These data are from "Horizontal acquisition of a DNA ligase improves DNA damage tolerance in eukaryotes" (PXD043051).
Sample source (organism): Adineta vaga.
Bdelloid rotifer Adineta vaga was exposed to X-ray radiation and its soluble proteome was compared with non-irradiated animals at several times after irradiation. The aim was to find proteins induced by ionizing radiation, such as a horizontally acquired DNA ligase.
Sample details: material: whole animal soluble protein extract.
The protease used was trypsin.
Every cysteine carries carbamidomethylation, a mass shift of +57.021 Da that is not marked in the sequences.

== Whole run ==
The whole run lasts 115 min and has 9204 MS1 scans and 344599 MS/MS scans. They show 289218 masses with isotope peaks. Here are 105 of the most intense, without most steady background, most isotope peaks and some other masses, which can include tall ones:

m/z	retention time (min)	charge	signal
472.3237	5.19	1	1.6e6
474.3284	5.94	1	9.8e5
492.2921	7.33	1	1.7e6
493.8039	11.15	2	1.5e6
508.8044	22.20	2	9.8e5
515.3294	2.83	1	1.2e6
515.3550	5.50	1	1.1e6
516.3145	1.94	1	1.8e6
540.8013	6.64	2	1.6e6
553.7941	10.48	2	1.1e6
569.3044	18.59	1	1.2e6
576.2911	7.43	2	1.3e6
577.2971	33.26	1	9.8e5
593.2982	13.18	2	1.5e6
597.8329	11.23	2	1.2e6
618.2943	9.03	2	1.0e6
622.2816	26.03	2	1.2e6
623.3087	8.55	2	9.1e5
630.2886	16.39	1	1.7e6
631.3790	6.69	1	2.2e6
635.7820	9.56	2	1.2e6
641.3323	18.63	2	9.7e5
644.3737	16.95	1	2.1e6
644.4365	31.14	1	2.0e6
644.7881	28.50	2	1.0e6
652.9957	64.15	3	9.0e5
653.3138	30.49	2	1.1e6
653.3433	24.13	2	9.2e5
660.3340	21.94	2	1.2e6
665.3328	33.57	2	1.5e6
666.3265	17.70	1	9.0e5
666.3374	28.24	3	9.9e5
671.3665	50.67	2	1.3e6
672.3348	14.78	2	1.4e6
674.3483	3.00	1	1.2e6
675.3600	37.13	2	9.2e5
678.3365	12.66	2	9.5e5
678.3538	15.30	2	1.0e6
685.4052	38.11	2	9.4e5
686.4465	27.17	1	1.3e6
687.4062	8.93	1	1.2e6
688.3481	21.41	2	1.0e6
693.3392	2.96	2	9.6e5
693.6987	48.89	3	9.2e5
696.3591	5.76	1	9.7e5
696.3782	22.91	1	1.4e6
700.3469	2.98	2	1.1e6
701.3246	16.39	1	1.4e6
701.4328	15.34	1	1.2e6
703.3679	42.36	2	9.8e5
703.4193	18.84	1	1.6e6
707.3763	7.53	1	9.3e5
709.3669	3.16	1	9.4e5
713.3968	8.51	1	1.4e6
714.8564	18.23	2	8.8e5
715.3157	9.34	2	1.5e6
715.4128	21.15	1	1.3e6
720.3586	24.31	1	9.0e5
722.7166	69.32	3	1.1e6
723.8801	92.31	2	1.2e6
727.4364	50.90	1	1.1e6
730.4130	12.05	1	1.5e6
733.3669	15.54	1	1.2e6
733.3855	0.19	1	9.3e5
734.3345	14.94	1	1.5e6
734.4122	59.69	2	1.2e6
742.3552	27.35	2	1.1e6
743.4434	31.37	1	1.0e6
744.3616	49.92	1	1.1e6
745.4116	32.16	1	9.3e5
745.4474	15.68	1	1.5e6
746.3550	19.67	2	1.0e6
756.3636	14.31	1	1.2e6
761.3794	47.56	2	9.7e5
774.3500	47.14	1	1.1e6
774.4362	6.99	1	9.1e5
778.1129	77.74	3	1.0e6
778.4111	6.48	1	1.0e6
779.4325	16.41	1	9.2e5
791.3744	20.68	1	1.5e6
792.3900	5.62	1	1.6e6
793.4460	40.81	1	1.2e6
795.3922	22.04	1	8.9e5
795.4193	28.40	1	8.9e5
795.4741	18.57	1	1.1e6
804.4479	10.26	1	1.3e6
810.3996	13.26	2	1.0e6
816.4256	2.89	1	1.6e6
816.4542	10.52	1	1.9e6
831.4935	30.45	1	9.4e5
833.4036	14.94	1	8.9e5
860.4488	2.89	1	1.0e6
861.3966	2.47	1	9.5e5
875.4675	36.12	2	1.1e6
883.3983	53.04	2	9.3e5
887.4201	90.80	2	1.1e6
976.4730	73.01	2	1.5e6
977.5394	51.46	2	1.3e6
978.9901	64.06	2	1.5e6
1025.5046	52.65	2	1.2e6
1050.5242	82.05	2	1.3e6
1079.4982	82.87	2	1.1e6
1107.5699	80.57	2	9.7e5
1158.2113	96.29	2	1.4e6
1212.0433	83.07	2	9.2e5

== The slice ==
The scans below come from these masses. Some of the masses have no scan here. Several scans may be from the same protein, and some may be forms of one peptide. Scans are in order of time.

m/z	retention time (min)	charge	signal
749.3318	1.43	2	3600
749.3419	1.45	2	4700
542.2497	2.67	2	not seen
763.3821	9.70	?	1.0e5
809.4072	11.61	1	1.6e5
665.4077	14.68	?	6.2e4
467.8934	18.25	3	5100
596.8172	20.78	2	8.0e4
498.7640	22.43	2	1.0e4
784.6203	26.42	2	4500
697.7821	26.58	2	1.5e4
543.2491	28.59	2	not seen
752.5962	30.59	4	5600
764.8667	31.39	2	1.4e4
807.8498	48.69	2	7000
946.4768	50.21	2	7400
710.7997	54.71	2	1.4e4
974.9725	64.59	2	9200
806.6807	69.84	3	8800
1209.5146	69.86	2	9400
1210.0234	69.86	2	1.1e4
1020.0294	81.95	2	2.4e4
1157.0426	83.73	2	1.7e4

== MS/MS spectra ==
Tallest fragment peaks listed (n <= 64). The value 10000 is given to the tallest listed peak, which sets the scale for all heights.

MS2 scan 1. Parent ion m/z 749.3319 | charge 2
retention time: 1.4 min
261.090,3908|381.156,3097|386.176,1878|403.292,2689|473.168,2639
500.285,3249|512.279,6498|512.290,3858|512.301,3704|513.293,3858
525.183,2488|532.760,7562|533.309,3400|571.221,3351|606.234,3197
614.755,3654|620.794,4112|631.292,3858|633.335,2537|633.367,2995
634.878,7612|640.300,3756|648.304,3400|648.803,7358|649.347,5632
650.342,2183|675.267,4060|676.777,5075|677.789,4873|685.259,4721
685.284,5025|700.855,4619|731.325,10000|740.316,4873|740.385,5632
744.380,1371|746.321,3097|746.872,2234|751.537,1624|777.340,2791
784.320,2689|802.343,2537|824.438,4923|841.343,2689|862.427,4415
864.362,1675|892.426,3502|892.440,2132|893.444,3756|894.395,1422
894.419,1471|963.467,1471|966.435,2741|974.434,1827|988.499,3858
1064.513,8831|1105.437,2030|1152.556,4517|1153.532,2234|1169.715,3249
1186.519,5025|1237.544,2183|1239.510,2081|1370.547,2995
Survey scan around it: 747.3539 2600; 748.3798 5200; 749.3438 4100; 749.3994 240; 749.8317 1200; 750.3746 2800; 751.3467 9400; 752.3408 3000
Candidate: SDGSSTANEHHIDK
Chance of being right: 0.90
Other contenders: none in contention
Protein: Uncharacterized protein (XAT740_LOCUS26945, A0A815AXL2, Adineta ricciae)
Interpreted peaks: 512.279 y4, 532.760 y9^2, 606.234 b7, 648.304 y12^2, 649.347 y5, 892.426 y7, 963.467 y8, 1064.513 y9, 1105.437 b11-H2O

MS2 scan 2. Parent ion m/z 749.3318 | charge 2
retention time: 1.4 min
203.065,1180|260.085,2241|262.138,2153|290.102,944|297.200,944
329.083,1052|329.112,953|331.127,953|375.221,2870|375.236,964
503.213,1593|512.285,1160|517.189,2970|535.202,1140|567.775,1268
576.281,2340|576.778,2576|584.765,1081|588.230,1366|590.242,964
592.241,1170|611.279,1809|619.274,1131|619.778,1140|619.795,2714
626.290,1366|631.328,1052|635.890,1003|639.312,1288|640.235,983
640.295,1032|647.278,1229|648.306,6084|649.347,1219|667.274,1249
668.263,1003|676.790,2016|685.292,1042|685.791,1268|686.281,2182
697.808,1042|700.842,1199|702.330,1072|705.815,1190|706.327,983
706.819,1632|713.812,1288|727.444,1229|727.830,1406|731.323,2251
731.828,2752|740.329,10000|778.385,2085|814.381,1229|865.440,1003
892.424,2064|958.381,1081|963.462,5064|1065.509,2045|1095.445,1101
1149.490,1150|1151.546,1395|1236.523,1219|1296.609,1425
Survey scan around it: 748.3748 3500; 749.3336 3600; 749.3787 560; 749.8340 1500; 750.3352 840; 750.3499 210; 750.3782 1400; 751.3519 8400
Same precursor as scan 1 and at about the same time. Shared peaks include scan 1's y4, y5, y7, y8 and y12^2.
Candidate: SDGSSTANEHHIDK
Chance of being right: 0.99
Other contenders: none in contention
Protein: Uncharacterized protein (XAT740_LOCUS26945, A0A815AXL2, Adineta ricciae)
Interpreted peaks: 203.065 b2, 260.085 b3, 262.138 y2, 329.112 b4-H2O, 375.221 y3, 512.285 y4, 517.189 b6-H2O, 535.202 b6, 576.281 y10^2, 576.778 y10^2+i, 588.230 b7-H2O, 611.279 y11-NH3^2, 619.795 y11^2, 631.328 y5-H2O, 648.306 y12^2, 649.347 y5, 667.274 b13-H2O^2, 705.815 y13^2, 740.329 parent-H2O^2, 778.385 y6, 892.424 y7, 963.462 y8, 1151.546 y10, 1236.523 b12

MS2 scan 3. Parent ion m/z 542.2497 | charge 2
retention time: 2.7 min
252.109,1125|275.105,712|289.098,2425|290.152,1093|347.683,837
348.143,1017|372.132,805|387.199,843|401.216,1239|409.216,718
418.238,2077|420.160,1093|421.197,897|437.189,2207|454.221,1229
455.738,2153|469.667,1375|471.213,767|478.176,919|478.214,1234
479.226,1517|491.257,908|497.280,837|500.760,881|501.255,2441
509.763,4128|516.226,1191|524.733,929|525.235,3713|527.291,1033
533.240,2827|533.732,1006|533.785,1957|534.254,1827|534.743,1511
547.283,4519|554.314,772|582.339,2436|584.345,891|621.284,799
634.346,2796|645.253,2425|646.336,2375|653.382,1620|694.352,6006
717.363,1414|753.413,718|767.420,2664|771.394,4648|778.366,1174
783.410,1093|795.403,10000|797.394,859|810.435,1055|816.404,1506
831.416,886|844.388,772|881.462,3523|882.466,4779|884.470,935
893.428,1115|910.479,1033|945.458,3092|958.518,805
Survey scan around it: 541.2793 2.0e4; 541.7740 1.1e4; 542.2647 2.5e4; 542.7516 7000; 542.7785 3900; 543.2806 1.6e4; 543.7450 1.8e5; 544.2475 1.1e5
Candidate: CQTFEKDR
Chance of being right: 0.70
Other contenders: none in contention
Protein: a variant or close relative of Uncharacterized protein (EDS130_LOCUS6748, A0A813UCD2, Adineta ricciae), if the peptide is right
Interpreted peaks: 289.098 b2, 347.683 y5^2, 372.132 b3-H2O, 401.216 y3-NH3, 418.238 y3, 533.240 parent-H2O^2, 533.732 parent-NH3^2, 547.283 y4, 694.352 y5, 778.366 y6-NH3, 795.403 y6

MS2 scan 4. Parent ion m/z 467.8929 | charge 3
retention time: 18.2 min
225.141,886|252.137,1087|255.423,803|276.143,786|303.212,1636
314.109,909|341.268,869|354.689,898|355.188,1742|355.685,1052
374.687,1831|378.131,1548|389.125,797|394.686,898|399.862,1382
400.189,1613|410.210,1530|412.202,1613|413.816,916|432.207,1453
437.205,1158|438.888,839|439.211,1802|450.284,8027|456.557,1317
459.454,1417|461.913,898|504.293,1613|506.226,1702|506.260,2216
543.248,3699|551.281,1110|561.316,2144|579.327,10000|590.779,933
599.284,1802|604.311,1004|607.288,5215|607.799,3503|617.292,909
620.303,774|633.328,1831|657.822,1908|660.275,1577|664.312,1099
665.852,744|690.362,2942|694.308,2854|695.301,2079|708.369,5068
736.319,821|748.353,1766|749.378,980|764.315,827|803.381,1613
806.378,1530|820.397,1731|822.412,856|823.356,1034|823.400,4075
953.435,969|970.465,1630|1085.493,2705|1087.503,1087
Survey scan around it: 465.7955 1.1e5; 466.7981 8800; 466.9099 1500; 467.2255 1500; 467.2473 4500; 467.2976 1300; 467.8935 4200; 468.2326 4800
Candidate: no peptide assigned

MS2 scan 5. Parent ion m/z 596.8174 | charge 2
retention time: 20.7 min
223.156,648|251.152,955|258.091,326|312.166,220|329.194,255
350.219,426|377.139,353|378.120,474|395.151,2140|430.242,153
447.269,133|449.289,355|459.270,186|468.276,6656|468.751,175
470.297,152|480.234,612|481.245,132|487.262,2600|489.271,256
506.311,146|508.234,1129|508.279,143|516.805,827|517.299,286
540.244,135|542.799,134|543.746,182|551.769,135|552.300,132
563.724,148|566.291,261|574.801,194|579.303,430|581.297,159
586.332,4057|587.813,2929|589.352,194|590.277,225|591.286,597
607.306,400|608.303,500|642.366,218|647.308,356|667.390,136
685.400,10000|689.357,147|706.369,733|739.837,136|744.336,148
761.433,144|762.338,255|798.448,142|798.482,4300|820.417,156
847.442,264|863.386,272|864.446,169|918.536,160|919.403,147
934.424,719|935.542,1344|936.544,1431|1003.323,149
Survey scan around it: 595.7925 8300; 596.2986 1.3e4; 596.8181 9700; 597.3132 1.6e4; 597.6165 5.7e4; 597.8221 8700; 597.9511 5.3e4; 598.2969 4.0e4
Candidate: CPHVIVGTPGR
Chance of being right: 0.70
Other contenders: none in contention
Interpreted peaks: 258.091 b2, 312.166 y3-NH3, 329.194 y3, 350.219 internal HVI, 377.139 b3-H2O, 395.151 b3, 430.242 y4, 447.269 internal PHVI, 449.289 internal HVIV, 459.270 y9-H2O^2, 468.276 y9^2, 481.245 b9^2, 487.262 y5, 516.805 y10^2, 586.332 y6, 587.813 parent-H2O^2, 607.306 b5, 706.369 b6, 798.482 y8, 864.446 b8, 935.542 y9, 936.544 y9+i

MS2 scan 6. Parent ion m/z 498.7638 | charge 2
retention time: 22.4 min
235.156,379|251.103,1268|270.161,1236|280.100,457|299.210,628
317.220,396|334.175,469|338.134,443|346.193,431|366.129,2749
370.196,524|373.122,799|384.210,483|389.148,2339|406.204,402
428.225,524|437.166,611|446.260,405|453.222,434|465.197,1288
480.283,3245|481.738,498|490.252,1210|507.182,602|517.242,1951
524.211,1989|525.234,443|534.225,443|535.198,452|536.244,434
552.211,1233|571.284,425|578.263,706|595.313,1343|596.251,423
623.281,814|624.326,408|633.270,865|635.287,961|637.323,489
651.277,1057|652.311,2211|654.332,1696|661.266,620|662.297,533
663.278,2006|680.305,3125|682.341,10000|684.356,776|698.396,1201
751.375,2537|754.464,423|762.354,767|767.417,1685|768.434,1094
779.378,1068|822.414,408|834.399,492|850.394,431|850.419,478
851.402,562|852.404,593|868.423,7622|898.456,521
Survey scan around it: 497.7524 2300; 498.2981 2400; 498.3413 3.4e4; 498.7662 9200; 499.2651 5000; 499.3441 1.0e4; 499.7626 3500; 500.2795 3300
Candidate: KWSDYVAK
Chance of being right: 0.99
Other contenders: none in contention
Protein: Uncharacterized protein (EDS130_LOCUS6748, A0A813UCD2, Adineta ricciae)
Interpreted peaks: 299.210 y3-H2O, 317.220 y3, 334.175 internal YVA, 366.129 internal SDY, 389.148 internal WSD, 465.197 internal SDYV, 480.283 y4, 490.252 parent-NH3^2, 517.242 b4, 552.211 internal WSDY, 595.313 y5, 652.311 a5, 662.297 b5-H2O, 663.278 b5-NH3, 680.305 b5, 682.341 y6, 751.375 a6, 762.354 b6-NH3, 779.378 b6, 822.414 a7, 850.419 b7, 851.402 y7-NH3, 852.404 y7-NH3+i, 868.423 y7

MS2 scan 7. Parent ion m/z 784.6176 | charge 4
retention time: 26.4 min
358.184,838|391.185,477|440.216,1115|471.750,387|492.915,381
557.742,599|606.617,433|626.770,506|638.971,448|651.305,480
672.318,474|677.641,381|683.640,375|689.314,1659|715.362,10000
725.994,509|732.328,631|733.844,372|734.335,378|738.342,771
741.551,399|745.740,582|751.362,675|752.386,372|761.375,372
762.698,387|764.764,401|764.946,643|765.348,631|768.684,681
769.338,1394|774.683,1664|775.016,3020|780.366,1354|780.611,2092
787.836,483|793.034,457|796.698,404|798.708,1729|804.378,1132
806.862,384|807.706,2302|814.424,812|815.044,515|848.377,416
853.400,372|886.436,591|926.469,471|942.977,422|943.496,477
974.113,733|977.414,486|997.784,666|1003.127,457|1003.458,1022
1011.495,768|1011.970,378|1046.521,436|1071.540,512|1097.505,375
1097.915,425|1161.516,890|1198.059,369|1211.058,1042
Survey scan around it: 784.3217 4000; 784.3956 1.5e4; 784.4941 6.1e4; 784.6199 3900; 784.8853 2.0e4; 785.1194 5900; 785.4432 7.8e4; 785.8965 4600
Candidate: unassigned

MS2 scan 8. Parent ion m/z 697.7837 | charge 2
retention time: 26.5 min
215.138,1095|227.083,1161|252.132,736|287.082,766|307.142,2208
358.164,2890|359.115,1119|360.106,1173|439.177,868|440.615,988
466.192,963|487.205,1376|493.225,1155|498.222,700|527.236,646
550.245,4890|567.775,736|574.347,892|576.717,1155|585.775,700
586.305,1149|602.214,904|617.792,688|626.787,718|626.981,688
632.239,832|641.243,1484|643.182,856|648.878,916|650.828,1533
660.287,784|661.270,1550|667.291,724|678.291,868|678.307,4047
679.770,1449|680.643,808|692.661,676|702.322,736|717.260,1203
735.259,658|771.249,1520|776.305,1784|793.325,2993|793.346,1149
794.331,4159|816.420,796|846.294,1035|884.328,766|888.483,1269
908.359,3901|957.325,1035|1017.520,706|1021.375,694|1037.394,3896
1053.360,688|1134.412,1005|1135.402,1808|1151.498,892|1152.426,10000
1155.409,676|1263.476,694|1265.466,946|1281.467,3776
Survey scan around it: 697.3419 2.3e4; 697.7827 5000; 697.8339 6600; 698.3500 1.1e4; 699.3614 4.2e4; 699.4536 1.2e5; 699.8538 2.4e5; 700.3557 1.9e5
Candidate: LEDEDDQGWCK
Chance of being right: 0.99
Other contenders: none in contention
Protein: Uncharacterized protein (EDS130_LOCUS6748, A0A813UCD2, Adineta ricciae)
Interpreted peaks: 215.138 a2, 307.142 y2, 358.164 b3, 360.106 internal DED, 487.205 b4, 493.225 y3, 550.245 y4, 576.717 y9^2, 632.239 y10-H2O^2, 641.243 y10^2, 661.270 y5-NH3, 678.307 y5, 717.260 b6, 776.305 y6-NH3, 793.325 y6, 884.328 b8-H2O, 908.359 y7, 1037.394 y8, 1134.412 y9-H2O, 1135.402 y9-NH3, 1152.426 y9, 1263.476 y10-H2O, 1281.467 y10

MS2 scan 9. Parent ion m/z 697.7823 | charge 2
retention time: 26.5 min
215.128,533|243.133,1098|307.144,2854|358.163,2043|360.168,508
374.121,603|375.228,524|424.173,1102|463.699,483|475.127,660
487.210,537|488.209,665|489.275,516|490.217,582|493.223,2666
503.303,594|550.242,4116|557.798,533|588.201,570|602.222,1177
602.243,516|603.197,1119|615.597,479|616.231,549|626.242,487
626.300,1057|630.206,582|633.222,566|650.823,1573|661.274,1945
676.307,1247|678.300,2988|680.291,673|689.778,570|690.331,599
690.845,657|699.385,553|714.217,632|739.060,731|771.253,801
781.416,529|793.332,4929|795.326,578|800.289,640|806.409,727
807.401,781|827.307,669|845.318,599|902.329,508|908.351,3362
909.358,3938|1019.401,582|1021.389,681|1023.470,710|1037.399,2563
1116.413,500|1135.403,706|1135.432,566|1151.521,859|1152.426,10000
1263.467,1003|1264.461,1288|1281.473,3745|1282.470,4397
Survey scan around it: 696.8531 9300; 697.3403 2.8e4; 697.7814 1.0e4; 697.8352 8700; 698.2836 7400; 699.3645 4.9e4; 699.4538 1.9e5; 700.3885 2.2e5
The same precursor as scan 8 and at about the same time. Recurring here: scan 8's y3, y4, y5, y6, y7, y8, y9 and y10.
Candidate: LEDEDDQGWCK
Chance of being right: 0.99
Other contenders: none in contention
Protein: Uncharacterized protein (EDS130_LOCUS6748, A0A813UCD2, Adineta ricciae)
Interpreted peaks: 243.133 b2, 307.144 y2, 358.163 b3, 374.121 internal EDE, 475.127 internal DEDD, 487.210 b4, 493.223 y3, 550.242 y4, 602.222 b5, 661.274 y5-NH3, 678.300 y5, 793.332 y6, 827.307 b7-H2O, 845.318 b7, 902.329 b8, 908.351 y7, 1019.401 y8-H2O, 1037.399 y8, 1135.403 y9-NH3, 1152.426 y9, 1263.467 y10-H2O, 1264.461 y10-NH3, 1281.473 y10, 1282.470 y10+i

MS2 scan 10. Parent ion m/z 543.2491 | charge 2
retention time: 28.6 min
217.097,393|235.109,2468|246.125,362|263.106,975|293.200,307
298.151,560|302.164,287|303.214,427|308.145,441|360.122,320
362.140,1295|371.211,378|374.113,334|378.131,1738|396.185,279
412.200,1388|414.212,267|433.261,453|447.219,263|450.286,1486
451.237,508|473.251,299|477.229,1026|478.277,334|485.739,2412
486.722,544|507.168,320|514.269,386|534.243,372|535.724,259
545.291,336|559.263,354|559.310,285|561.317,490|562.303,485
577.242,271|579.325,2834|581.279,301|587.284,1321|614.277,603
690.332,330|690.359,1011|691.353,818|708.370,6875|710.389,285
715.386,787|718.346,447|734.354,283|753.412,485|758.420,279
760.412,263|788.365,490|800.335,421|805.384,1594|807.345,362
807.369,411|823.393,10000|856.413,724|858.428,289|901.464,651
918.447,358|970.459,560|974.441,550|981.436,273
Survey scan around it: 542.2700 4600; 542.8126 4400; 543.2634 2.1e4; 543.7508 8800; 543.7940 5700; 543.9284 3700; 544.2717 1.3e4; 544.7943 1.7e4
Candidate: DFDEEFKR
Chance of being right: 0.95
Other contenders: none in contention
Protein: a variant or close relative of Uncharacterized protein (EDS130_LOCUS6748, A0A813UCD2, Adineta ricciae)
Interpreted peaks: 235.109 a2, 263.106 b2, 303.214 y2, 360.122 b3-H2O, 378.131 b3, 412.200 y6^2, 433.261 y3-NH3, 450.286 y3, 477.229 y7-NH3^2, 485.739 y7^2, 507.168 b4, 534.243 parent-H2O^2, 561.317 y4-H2O, 562.303 y4-NH3, 579.325 y4, 690.359 y5-H2O, 691.353 y5-NH3, 708.370 y5, 805.384 y6-H2O, 823.393 y6, 970.459 y7

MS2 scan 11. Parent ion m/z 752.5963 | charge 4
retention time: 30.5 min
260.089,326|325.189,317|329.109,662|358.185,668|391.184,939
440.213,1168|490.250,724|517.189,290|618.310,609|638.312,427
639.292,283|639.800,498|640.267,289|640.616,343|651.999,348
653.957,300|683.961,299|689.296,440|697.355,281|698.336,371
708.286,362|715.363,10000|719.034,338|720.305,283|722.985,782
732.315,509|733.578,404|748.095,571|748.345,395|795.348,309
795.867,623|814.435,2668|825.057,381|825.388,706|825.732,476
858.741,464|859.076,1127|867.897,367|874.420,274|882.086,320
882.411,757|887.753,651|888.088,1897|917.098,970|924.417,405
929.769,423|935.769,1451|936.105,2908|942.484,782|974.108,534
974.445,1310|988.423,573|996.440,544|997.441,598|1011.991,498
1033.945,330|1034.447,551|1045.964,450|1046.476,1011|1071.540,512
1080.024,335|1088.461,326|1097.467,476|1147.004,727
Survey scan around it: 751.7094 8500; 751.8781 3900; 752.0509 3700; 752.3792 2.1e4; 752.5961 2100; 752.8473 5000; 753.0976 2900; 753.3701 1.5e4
Candidate: unassigned

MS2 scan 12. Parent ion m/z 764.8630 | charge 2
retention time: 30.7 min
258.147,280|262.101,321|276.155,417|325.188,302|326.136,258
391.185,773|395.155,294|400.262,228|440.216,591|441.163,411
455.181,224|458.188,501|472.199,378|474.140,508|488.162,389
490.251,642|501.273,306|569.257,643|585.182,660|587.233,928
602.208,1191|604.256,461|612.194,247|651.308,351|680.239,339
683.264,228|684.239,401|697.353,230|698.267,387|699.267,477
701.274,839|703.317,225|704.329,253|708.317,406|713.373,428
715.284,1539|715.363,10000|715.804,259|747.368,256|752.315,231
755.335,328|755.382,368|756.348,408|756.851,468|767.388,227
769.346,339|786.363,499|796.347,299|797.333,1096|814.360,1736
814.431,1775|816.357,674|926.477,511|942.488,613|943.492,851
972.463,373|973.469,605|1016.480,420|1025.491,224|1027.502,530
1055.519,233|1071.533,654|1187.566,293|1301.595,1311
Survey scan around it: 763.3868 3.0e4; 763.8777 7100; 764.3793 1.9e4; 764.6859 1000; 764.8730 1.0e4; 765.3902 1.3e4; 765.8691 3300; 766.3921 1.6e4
Candidate: unidentified

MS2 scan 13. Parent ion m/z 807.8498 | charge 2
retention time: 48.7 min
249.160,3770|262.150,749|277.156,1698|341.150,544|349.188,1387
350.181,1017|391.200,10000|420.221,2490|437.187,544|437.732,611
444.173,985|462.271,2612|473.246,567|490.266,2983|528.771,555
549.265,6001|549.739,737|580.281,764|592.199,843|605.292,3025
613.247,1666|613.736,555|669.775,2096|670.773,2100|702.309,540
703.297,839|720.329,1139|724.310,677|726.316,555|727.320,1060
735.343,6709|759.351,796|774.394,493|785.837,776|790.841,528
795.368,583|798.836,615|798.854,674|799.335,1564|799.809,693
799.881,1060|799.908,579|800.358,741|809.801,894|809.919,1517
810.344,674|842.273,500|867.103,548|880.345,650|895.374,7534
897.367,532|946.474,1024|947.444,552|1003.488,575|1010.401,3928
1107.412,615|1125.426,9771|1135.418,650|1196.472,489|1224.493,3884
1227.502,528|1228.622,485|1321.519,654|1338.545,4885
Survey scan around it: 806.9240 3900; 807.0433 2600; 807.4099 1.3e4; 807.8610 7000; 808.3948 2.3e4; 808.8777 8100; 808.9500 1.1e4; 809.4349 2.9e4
Candidate: YLNVDDCWEASSR
Chance of being right: 0.75
Other contenders: none in contention
Interpreted peaks: 249.160 a2, 262.150 y2, 277.156 b2, 349.188 y3, 391.200 b3, 420.221 y4, 444.173 internal NVDD, 462.271 a4, 473.246 b4-NH3, 490.266 b4, 549.265 y5, 605.292 b5, 669.775 y11^2, 702.309 b6-H2O, 703.297 b6-NH3, 720.329 b6, 726.316 y12^2, 735.343 y6, 798.836 parent-H2O^2, 799.335 parent-NH3^2, 880.345 b7, 895.374 y7, 1010.401 y8, 1107.412 y9-H2O, 1125.426 y9, 1224.493 y10, 1321.519 y11-NH3, 1338.545 y11

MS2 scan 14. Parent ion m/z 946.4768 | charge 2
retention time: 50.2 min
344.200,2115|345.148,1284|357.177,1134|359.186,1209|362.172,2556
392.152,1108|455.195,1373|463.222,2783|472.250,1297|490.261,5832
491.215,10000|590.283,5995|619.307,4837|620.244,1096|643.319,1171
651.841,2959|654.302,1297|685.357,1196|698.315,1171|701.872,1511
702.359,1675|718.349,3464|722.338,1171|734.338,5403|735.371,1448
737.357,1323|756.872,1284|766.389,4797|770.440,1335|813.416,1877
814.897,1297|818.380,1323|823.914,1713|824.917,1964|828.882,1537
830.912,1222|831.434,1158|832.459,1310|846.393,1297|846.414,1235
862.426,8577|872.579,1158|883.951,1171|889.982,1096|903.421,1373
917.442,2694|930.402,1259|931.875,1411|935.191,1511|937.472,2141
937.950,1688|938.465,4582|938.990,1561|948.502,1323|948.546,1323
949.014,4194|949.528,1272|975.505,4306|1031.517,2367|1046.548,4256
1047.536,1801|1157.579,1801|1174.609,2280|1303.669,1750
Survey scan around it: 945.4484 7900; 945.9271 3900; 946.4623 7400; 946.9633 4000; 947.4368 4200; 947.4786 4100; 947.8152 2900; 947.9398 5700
Candidate: VFDEVQQAIKDEQQSK
Chance of being right: 0.99
Other contenders: none in contention
Protein: STI1/HOP DP domain-containing protein (EDS130_LOCUS26956, A0A814YMC7, Adineta ricciae)
Interpreted peaks: 357.177 internal EVQ, 362.172 b3, 463.222 a4, 472.250 y4-H2O, 490.261 y4, 491.215 b4, 590.283 b5, 619.307 y5, 643.319 y11-NH3^2, 651.841 y11^2, 718.349 b6, 734.338 y6, 756.872 b13-H2O^2, 814.897 y14-NH3^2, 846.393 b7, 862.426 y7, 917.442 b8, 937.472 parent-H2O^2, 937.950 parent-NH3^2, 975.505 y8, 1046.548 y9, 1157.579 y10-NH3, 1174.609 y10

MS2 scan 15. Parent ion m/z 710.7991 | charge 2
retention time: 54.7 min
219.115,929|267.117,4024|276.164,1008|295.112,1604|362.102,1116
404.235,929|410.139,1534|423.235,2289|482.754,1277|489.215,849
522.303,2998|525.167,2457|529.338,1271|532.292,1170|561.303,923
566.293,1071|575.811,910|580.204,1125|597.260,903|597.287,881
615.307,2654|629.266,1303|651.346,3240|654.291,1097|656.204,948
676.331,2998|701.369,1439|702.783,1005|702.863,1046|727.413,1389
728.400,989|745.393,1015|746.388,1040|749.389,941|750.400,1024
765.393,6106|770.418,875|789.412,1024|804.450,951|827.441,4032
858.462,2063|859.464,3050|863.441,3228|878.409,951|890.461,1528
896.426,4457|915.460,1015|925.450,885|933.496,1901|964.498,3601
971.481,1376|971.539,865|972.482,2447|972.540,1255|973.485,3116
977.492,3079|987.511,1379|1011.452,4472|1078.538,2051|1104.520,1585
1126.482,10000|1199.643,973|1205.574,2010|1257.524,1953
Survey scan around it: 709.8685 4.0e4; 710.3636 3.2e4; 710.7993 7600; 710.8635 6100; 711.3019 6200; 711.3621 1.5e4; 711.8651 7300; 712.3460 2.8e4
Candidate: YMDDMNEVFTR
Chance of being right: 0.99
Other contenders: none in contention
Protein: Uncharacterized protein (EDS130_LOCUS6748, A0A813UCD2, Adineta ricciae)
Interpreted peaks: 267.117 a2, 276.164 y2, 295.112 b2, 362.102 internal MDD, 410.139 b3, 423.235 y3, 522.303 y4, 525.167 b4, 629.266 y10^2, 651.346 y5, 656.204 b5, 765.393 y6, 878.409 y7-H2O, 896.426 y7, 1011.452 y8, 1126.482 y9, 1257.524 y10

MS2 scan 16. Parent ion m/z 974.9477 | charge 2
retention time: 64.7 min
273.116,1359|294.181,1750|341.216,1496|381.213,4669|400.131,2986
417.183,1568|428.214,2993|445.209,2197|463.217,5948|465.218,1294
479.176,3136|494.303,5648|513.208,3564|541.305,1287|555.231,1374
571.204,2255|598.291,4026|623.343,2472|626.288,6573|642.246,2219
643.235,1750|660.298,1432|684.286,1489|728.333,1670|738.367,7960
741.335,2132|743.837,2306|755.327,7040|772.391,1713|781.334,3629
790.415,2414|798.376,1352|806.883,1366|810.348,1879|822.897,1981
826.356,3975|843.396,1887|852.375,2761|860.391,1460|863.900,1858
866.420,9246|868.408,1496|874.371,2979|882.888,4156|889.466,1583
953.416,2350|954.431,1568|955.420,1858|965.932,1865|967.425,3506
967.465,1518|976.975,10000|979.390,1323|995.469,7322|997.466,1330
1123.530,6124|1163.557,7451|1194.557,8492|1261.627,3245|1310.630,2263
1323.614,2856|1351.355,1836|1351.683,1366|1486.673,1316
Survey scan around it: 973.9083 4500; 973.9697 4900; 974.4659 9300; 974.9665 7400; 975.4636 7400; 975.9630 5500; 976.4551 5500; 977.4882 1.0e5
Candidate: ALYDYEAQEQDELSFK
Chance of being right: 0.99
Other contenders: none in contention
Protein: Uncharacterized protein (EDS130_LOCUS6748, A0A813UCD2, Adineta ricciae)
Interpreted peaks: 294.181 y2, 381.213 y3, 445.209 b4-H2O, 463.217 b4, 479.176 internal DYEA, 494.303 y4, 571.204 internal YDYE, 598.291 a5, 623.343 y5, 626.288 b5, 738.367 y6, 743.837 y12^2, 755.327 b6, 826.356 b7, 866.420 y7, 874.371 y14-NH3^2, 882.888 y14^2, 954.431 b8, 965.932 parent-H2O^2, 995.469 y8, 1123.530 y9, 1194.557 y10, 1323.614 y11, 1486.673 y12

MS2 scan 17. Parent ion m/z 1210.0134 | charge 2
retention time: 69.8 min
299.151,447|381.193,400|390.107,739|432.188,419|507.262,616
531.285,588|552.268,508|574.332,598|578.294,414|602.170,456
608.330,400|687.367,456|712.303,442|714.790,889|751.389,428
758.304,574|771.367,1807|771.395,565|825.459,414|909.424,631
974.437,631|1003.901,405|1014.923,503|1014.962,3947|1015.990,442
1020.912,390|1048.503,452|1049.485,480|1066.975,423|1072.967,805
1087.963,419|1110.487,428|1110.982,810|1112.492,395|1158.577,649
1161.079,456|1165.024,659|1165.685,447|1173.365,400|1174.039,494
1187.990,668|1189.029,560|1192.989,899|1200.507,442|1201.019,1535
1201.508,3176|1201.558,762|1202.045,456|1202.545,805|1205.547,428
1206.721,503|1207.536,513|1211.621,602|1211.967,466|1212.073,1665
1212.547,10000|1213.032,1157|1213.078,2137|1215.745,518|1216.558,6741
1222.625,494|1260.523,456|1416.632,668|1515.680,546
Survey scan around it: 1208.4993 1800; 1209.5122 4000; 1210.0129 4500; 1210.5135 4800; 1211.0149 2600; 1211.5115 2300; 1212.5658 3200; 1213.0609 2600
Candidate: NCDPDRDLSWWSDTYGATMK selected as M+1
Chance of being right: 0.40
Other contenders: none in contention
Protein: Uncharacterized protein (EDS130_LOCUS6748, A0A813UCD2, Adineta ricciae), if the peptide is right
Interpreted peaks: 390.107 b3, 507.262 y5, 714.790 b11-NH3^2, 758.304 b12-NH3^2, 771.367 y7, 1014.962 y17^2, 1200.507 parent-H2O^2, 1201.019 parent-NH3^2

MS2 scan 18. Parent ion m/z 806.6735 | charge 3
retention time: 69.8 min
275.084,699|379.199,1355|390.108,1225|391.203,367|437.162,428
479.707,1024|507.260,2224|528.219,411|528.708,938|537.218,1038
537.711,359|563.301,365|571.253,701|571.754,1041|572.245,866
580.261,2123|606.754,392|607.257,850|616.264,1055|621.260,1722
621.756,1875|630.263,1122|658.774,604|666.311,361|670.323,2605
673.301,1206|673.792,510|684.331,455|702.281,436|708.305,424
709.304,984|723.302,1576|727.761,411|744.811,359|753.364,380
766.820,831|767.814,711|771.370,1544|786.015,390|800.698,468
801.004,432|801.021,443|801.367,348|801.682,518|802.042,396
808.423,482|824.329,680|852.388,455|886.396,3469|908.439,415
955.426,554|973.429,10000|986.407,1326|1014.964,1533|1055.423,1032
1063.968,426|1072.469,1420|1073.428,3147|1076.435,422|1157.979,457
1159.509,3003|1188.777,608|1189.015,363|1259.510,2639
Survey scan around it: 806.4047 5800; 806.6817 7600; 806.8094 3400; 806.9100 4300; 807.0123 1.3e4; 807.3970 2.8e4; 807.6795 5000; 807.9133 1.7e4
Candidate: NCDPDRDLSWWSDTYGATMK
Chance of being right: 0.99
Other contenders: none in contention
Protein: Uncharacterized protein (EDS130_LOCUS6748, A0A813UCD2, Adineta ricciae)
Interpreted peaks: 275.084 b2, 379.199 y3, 390.108 b3, 437.162 b7^2, 507.260 y5, 528.219 b9-H2O^2, 528.708 b9-NH3^2, 537.218 b9^2, 571.253 y10-H2O^2, 571.754 y10-NH3^2, 580.261 y10^2, 621.260 b10-H2O^2, 621.756 b10-NH3^2, 630.263 b10^2, 670.323 y6, 673.301 y11^2, 684.331 internal PDRDLS, 708.305 y12-NH3^2, 723.302 b11^2, 753.364 y7-H2O, 766.820 b12^2, 771.370 y7, 801.004 parent-NH3^3, 824.329 b13^2, 886.396 y8, 955.426 y9-H2O, 973.429 y9, 986.407 b8, 1014.964 y17^2, 1055.423 b9-H2O, 1063.968 y18-NH3^2, 1072.469 y18^2, 1073.428 b9, 1159.509 y10, 1259.510 b10

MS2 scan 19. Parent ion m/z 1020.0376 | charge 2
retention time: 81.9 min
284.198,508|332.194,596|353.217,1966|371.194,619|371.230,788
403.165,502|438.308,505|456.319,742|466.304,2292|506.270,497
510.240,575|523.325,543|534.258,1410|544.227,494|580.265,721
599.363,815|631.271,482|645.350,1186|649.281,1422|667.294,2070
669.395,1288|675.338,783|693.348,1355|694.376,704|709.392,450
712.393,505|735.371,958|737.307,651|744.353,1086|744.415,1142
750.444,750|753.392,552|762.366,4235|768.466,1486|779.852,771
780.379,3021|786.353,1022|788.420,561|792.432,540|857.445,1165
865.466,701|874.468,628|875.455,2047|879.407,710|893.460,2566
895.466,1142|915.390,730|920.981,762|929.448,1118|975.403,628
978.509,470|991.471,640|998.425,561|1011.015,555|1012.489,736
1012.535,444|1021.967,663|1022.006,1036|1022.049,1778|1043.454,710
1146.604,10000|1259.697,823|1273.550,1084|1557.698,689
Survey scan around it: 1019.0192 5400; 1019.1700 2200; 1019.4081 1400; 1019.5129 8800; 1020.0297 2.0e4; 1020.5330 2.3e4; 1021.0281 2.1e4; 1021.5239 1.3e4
Candidate: no confident match

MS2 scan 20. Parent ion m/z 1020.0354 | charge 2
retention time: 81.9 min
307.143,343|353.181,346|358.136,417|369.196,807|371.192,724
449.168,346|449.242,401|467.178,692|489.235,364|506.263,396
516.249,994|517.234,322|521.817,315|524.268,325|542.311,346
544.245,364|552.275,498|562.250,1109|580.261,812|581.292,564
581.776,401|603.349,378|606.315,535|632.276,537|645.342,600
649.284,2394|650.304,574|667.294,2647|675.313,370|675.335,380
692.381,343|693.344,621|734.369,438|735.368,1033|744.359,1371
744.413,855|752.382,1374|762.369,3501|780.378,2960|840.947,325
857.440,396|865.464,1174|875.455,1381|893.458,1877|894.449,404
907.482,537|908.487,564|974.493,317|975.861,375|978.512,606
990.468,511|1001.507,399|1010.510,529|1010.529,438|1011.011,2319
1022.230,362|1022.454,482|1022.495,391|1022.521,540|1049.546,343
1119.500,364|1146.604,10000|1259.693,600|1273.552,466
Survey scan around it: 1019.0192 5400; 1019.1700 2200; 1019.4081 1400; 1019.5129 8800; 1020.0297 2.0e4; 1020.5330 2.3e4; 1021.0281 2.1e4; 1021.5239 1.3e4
Candidate: none found

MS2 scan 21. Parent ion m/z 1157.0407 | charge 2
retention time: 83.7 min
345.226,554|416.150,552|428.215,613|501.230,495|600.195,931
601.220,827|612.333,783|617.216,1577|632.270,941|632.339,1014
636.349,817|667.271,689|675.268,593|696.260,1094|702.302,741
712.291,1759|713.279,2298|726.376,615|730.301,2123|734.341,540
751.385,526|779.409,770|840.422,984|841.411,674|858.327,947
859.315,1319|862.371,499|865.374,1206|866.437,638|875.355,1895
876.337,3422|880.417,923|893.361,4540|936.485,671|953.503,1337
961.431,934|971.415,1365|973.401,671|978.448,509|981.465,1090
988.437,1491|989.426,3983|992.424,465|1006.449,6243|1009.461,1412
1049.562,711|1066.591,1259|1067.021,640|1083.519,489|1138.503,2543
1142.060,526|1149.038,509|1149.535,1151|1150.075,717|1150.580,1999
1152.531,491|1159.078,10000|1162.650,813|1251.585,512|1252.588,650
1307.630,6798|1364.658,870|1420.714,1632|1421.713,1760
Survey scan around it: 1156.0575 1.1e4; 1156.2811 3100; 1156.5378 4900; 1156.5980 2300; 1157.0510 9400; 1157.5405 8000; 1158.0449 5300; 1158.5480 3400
Candidate: SNADNDLYLPQTDSFWEIGK
Chance of being right: 0.90
Other contenders: none in contention
Protein: a variant or close relative of Uncharacterized protein (EDS130_LOCUS6748, A0A813UCD2, Adineta ricciae)
Interpreted peaks: 600.195 b6-NH3, 617.216 b6, 632.339 y5, 702.302 a7, 712.291 b7-H2O, 713.279 b7-NH3, 730.301 b7, 779.409 y6, 840.422 y14-NH3^2, 865.374 a8, 866.437 y7, 875.355 b8-H2O, 876.337 b8-NH3, 893.361 b8, 978.448 a9, 981.465 y8, 988.437 b9-H2O, 989.426 b9-NH3, 1006.449 b9, 1307.630 y11, 1420.714 y12, 1421.713 y12+i

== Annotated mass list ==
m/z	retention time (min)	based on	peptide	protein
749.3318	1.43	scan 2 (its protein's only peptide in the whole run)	SDGSSTANEHHIDK	Uncharacterized protein (A0A815AXL2) (rests on one peptide)
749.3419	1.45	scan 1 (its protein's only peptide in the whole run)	SDGSSTANEHHIDK	Uncharacterized protein (A0A815AXL2) (rests on one peptide)
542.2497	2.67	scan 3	CQTFEKDR (uncertain)	a variant or close relative of Uncharacterized protein (A0A813UCD2), if the peptide is right
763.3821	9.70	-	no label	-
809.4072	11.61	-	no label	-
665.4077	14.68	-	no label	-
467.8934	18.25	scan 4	no label	-
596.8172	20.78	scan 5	CPHVIVGTPGR (uncertain)	-
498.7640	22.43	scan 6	KWSDYVAK	Uncharacterized protein (A0A813UCD2)
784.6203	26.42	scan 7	no label	-
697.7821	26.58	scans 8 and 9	LEDEDDQGWCK	Uncharacterized protein (A0A813UCD2)
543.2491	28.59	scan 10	DFDEEFKR	a variant or close relative of Uncharacterized protein (A0A813UCD2)
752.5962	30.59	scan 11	no label	-
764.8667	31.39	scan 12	no label	-
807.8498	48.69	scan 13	YLNVDDCWEASSR (uncertain)	-
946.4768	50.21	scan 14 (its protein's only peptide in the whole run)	VFDEVQQAIKDEQQSK	STI1/HOP DP domain-containing protein (A0A814YMC7) (rests on one peptide)
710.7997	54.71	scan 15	YMDDMNEVFTR	Uncharacterized protein (A0A813UCD2)
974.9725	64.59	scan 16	ALYDYEAQEQDELSFK	Uncharacterized protein (A0A813UCD2)
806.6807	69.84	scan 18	NCDPDRDLSWWSDTYGATMK	Uncharacterized protein (A0A813UCD2)
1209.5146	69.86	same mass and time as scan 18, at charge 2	NCDPDRDLSWWSDTYGATMK	Uncharacterized protein (A0A813UCD2)
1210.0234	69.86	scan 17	NCDPDRDLSWWSDTYGATMK selected as M+1 (only a guess)	Uncharacterized protein (A0A813UCD2), if the peptide is right
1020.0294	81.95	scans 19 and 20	no label	-
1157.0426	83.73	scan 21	SNADNDLYLPQTDSFWEIGK	a variant or close relative of Uncharacterized protein (A0A813UCD2)

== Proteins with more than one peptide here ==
- Scans 6, 8, 9, 10, 15, 16, 18 and 21: 7 peptides of Uncharacterized protein (EDS130_LOCUS6748, A0A813UCD2, Adineta ricciae) or of its close relatives. Scans 3 and 17 may belong here too.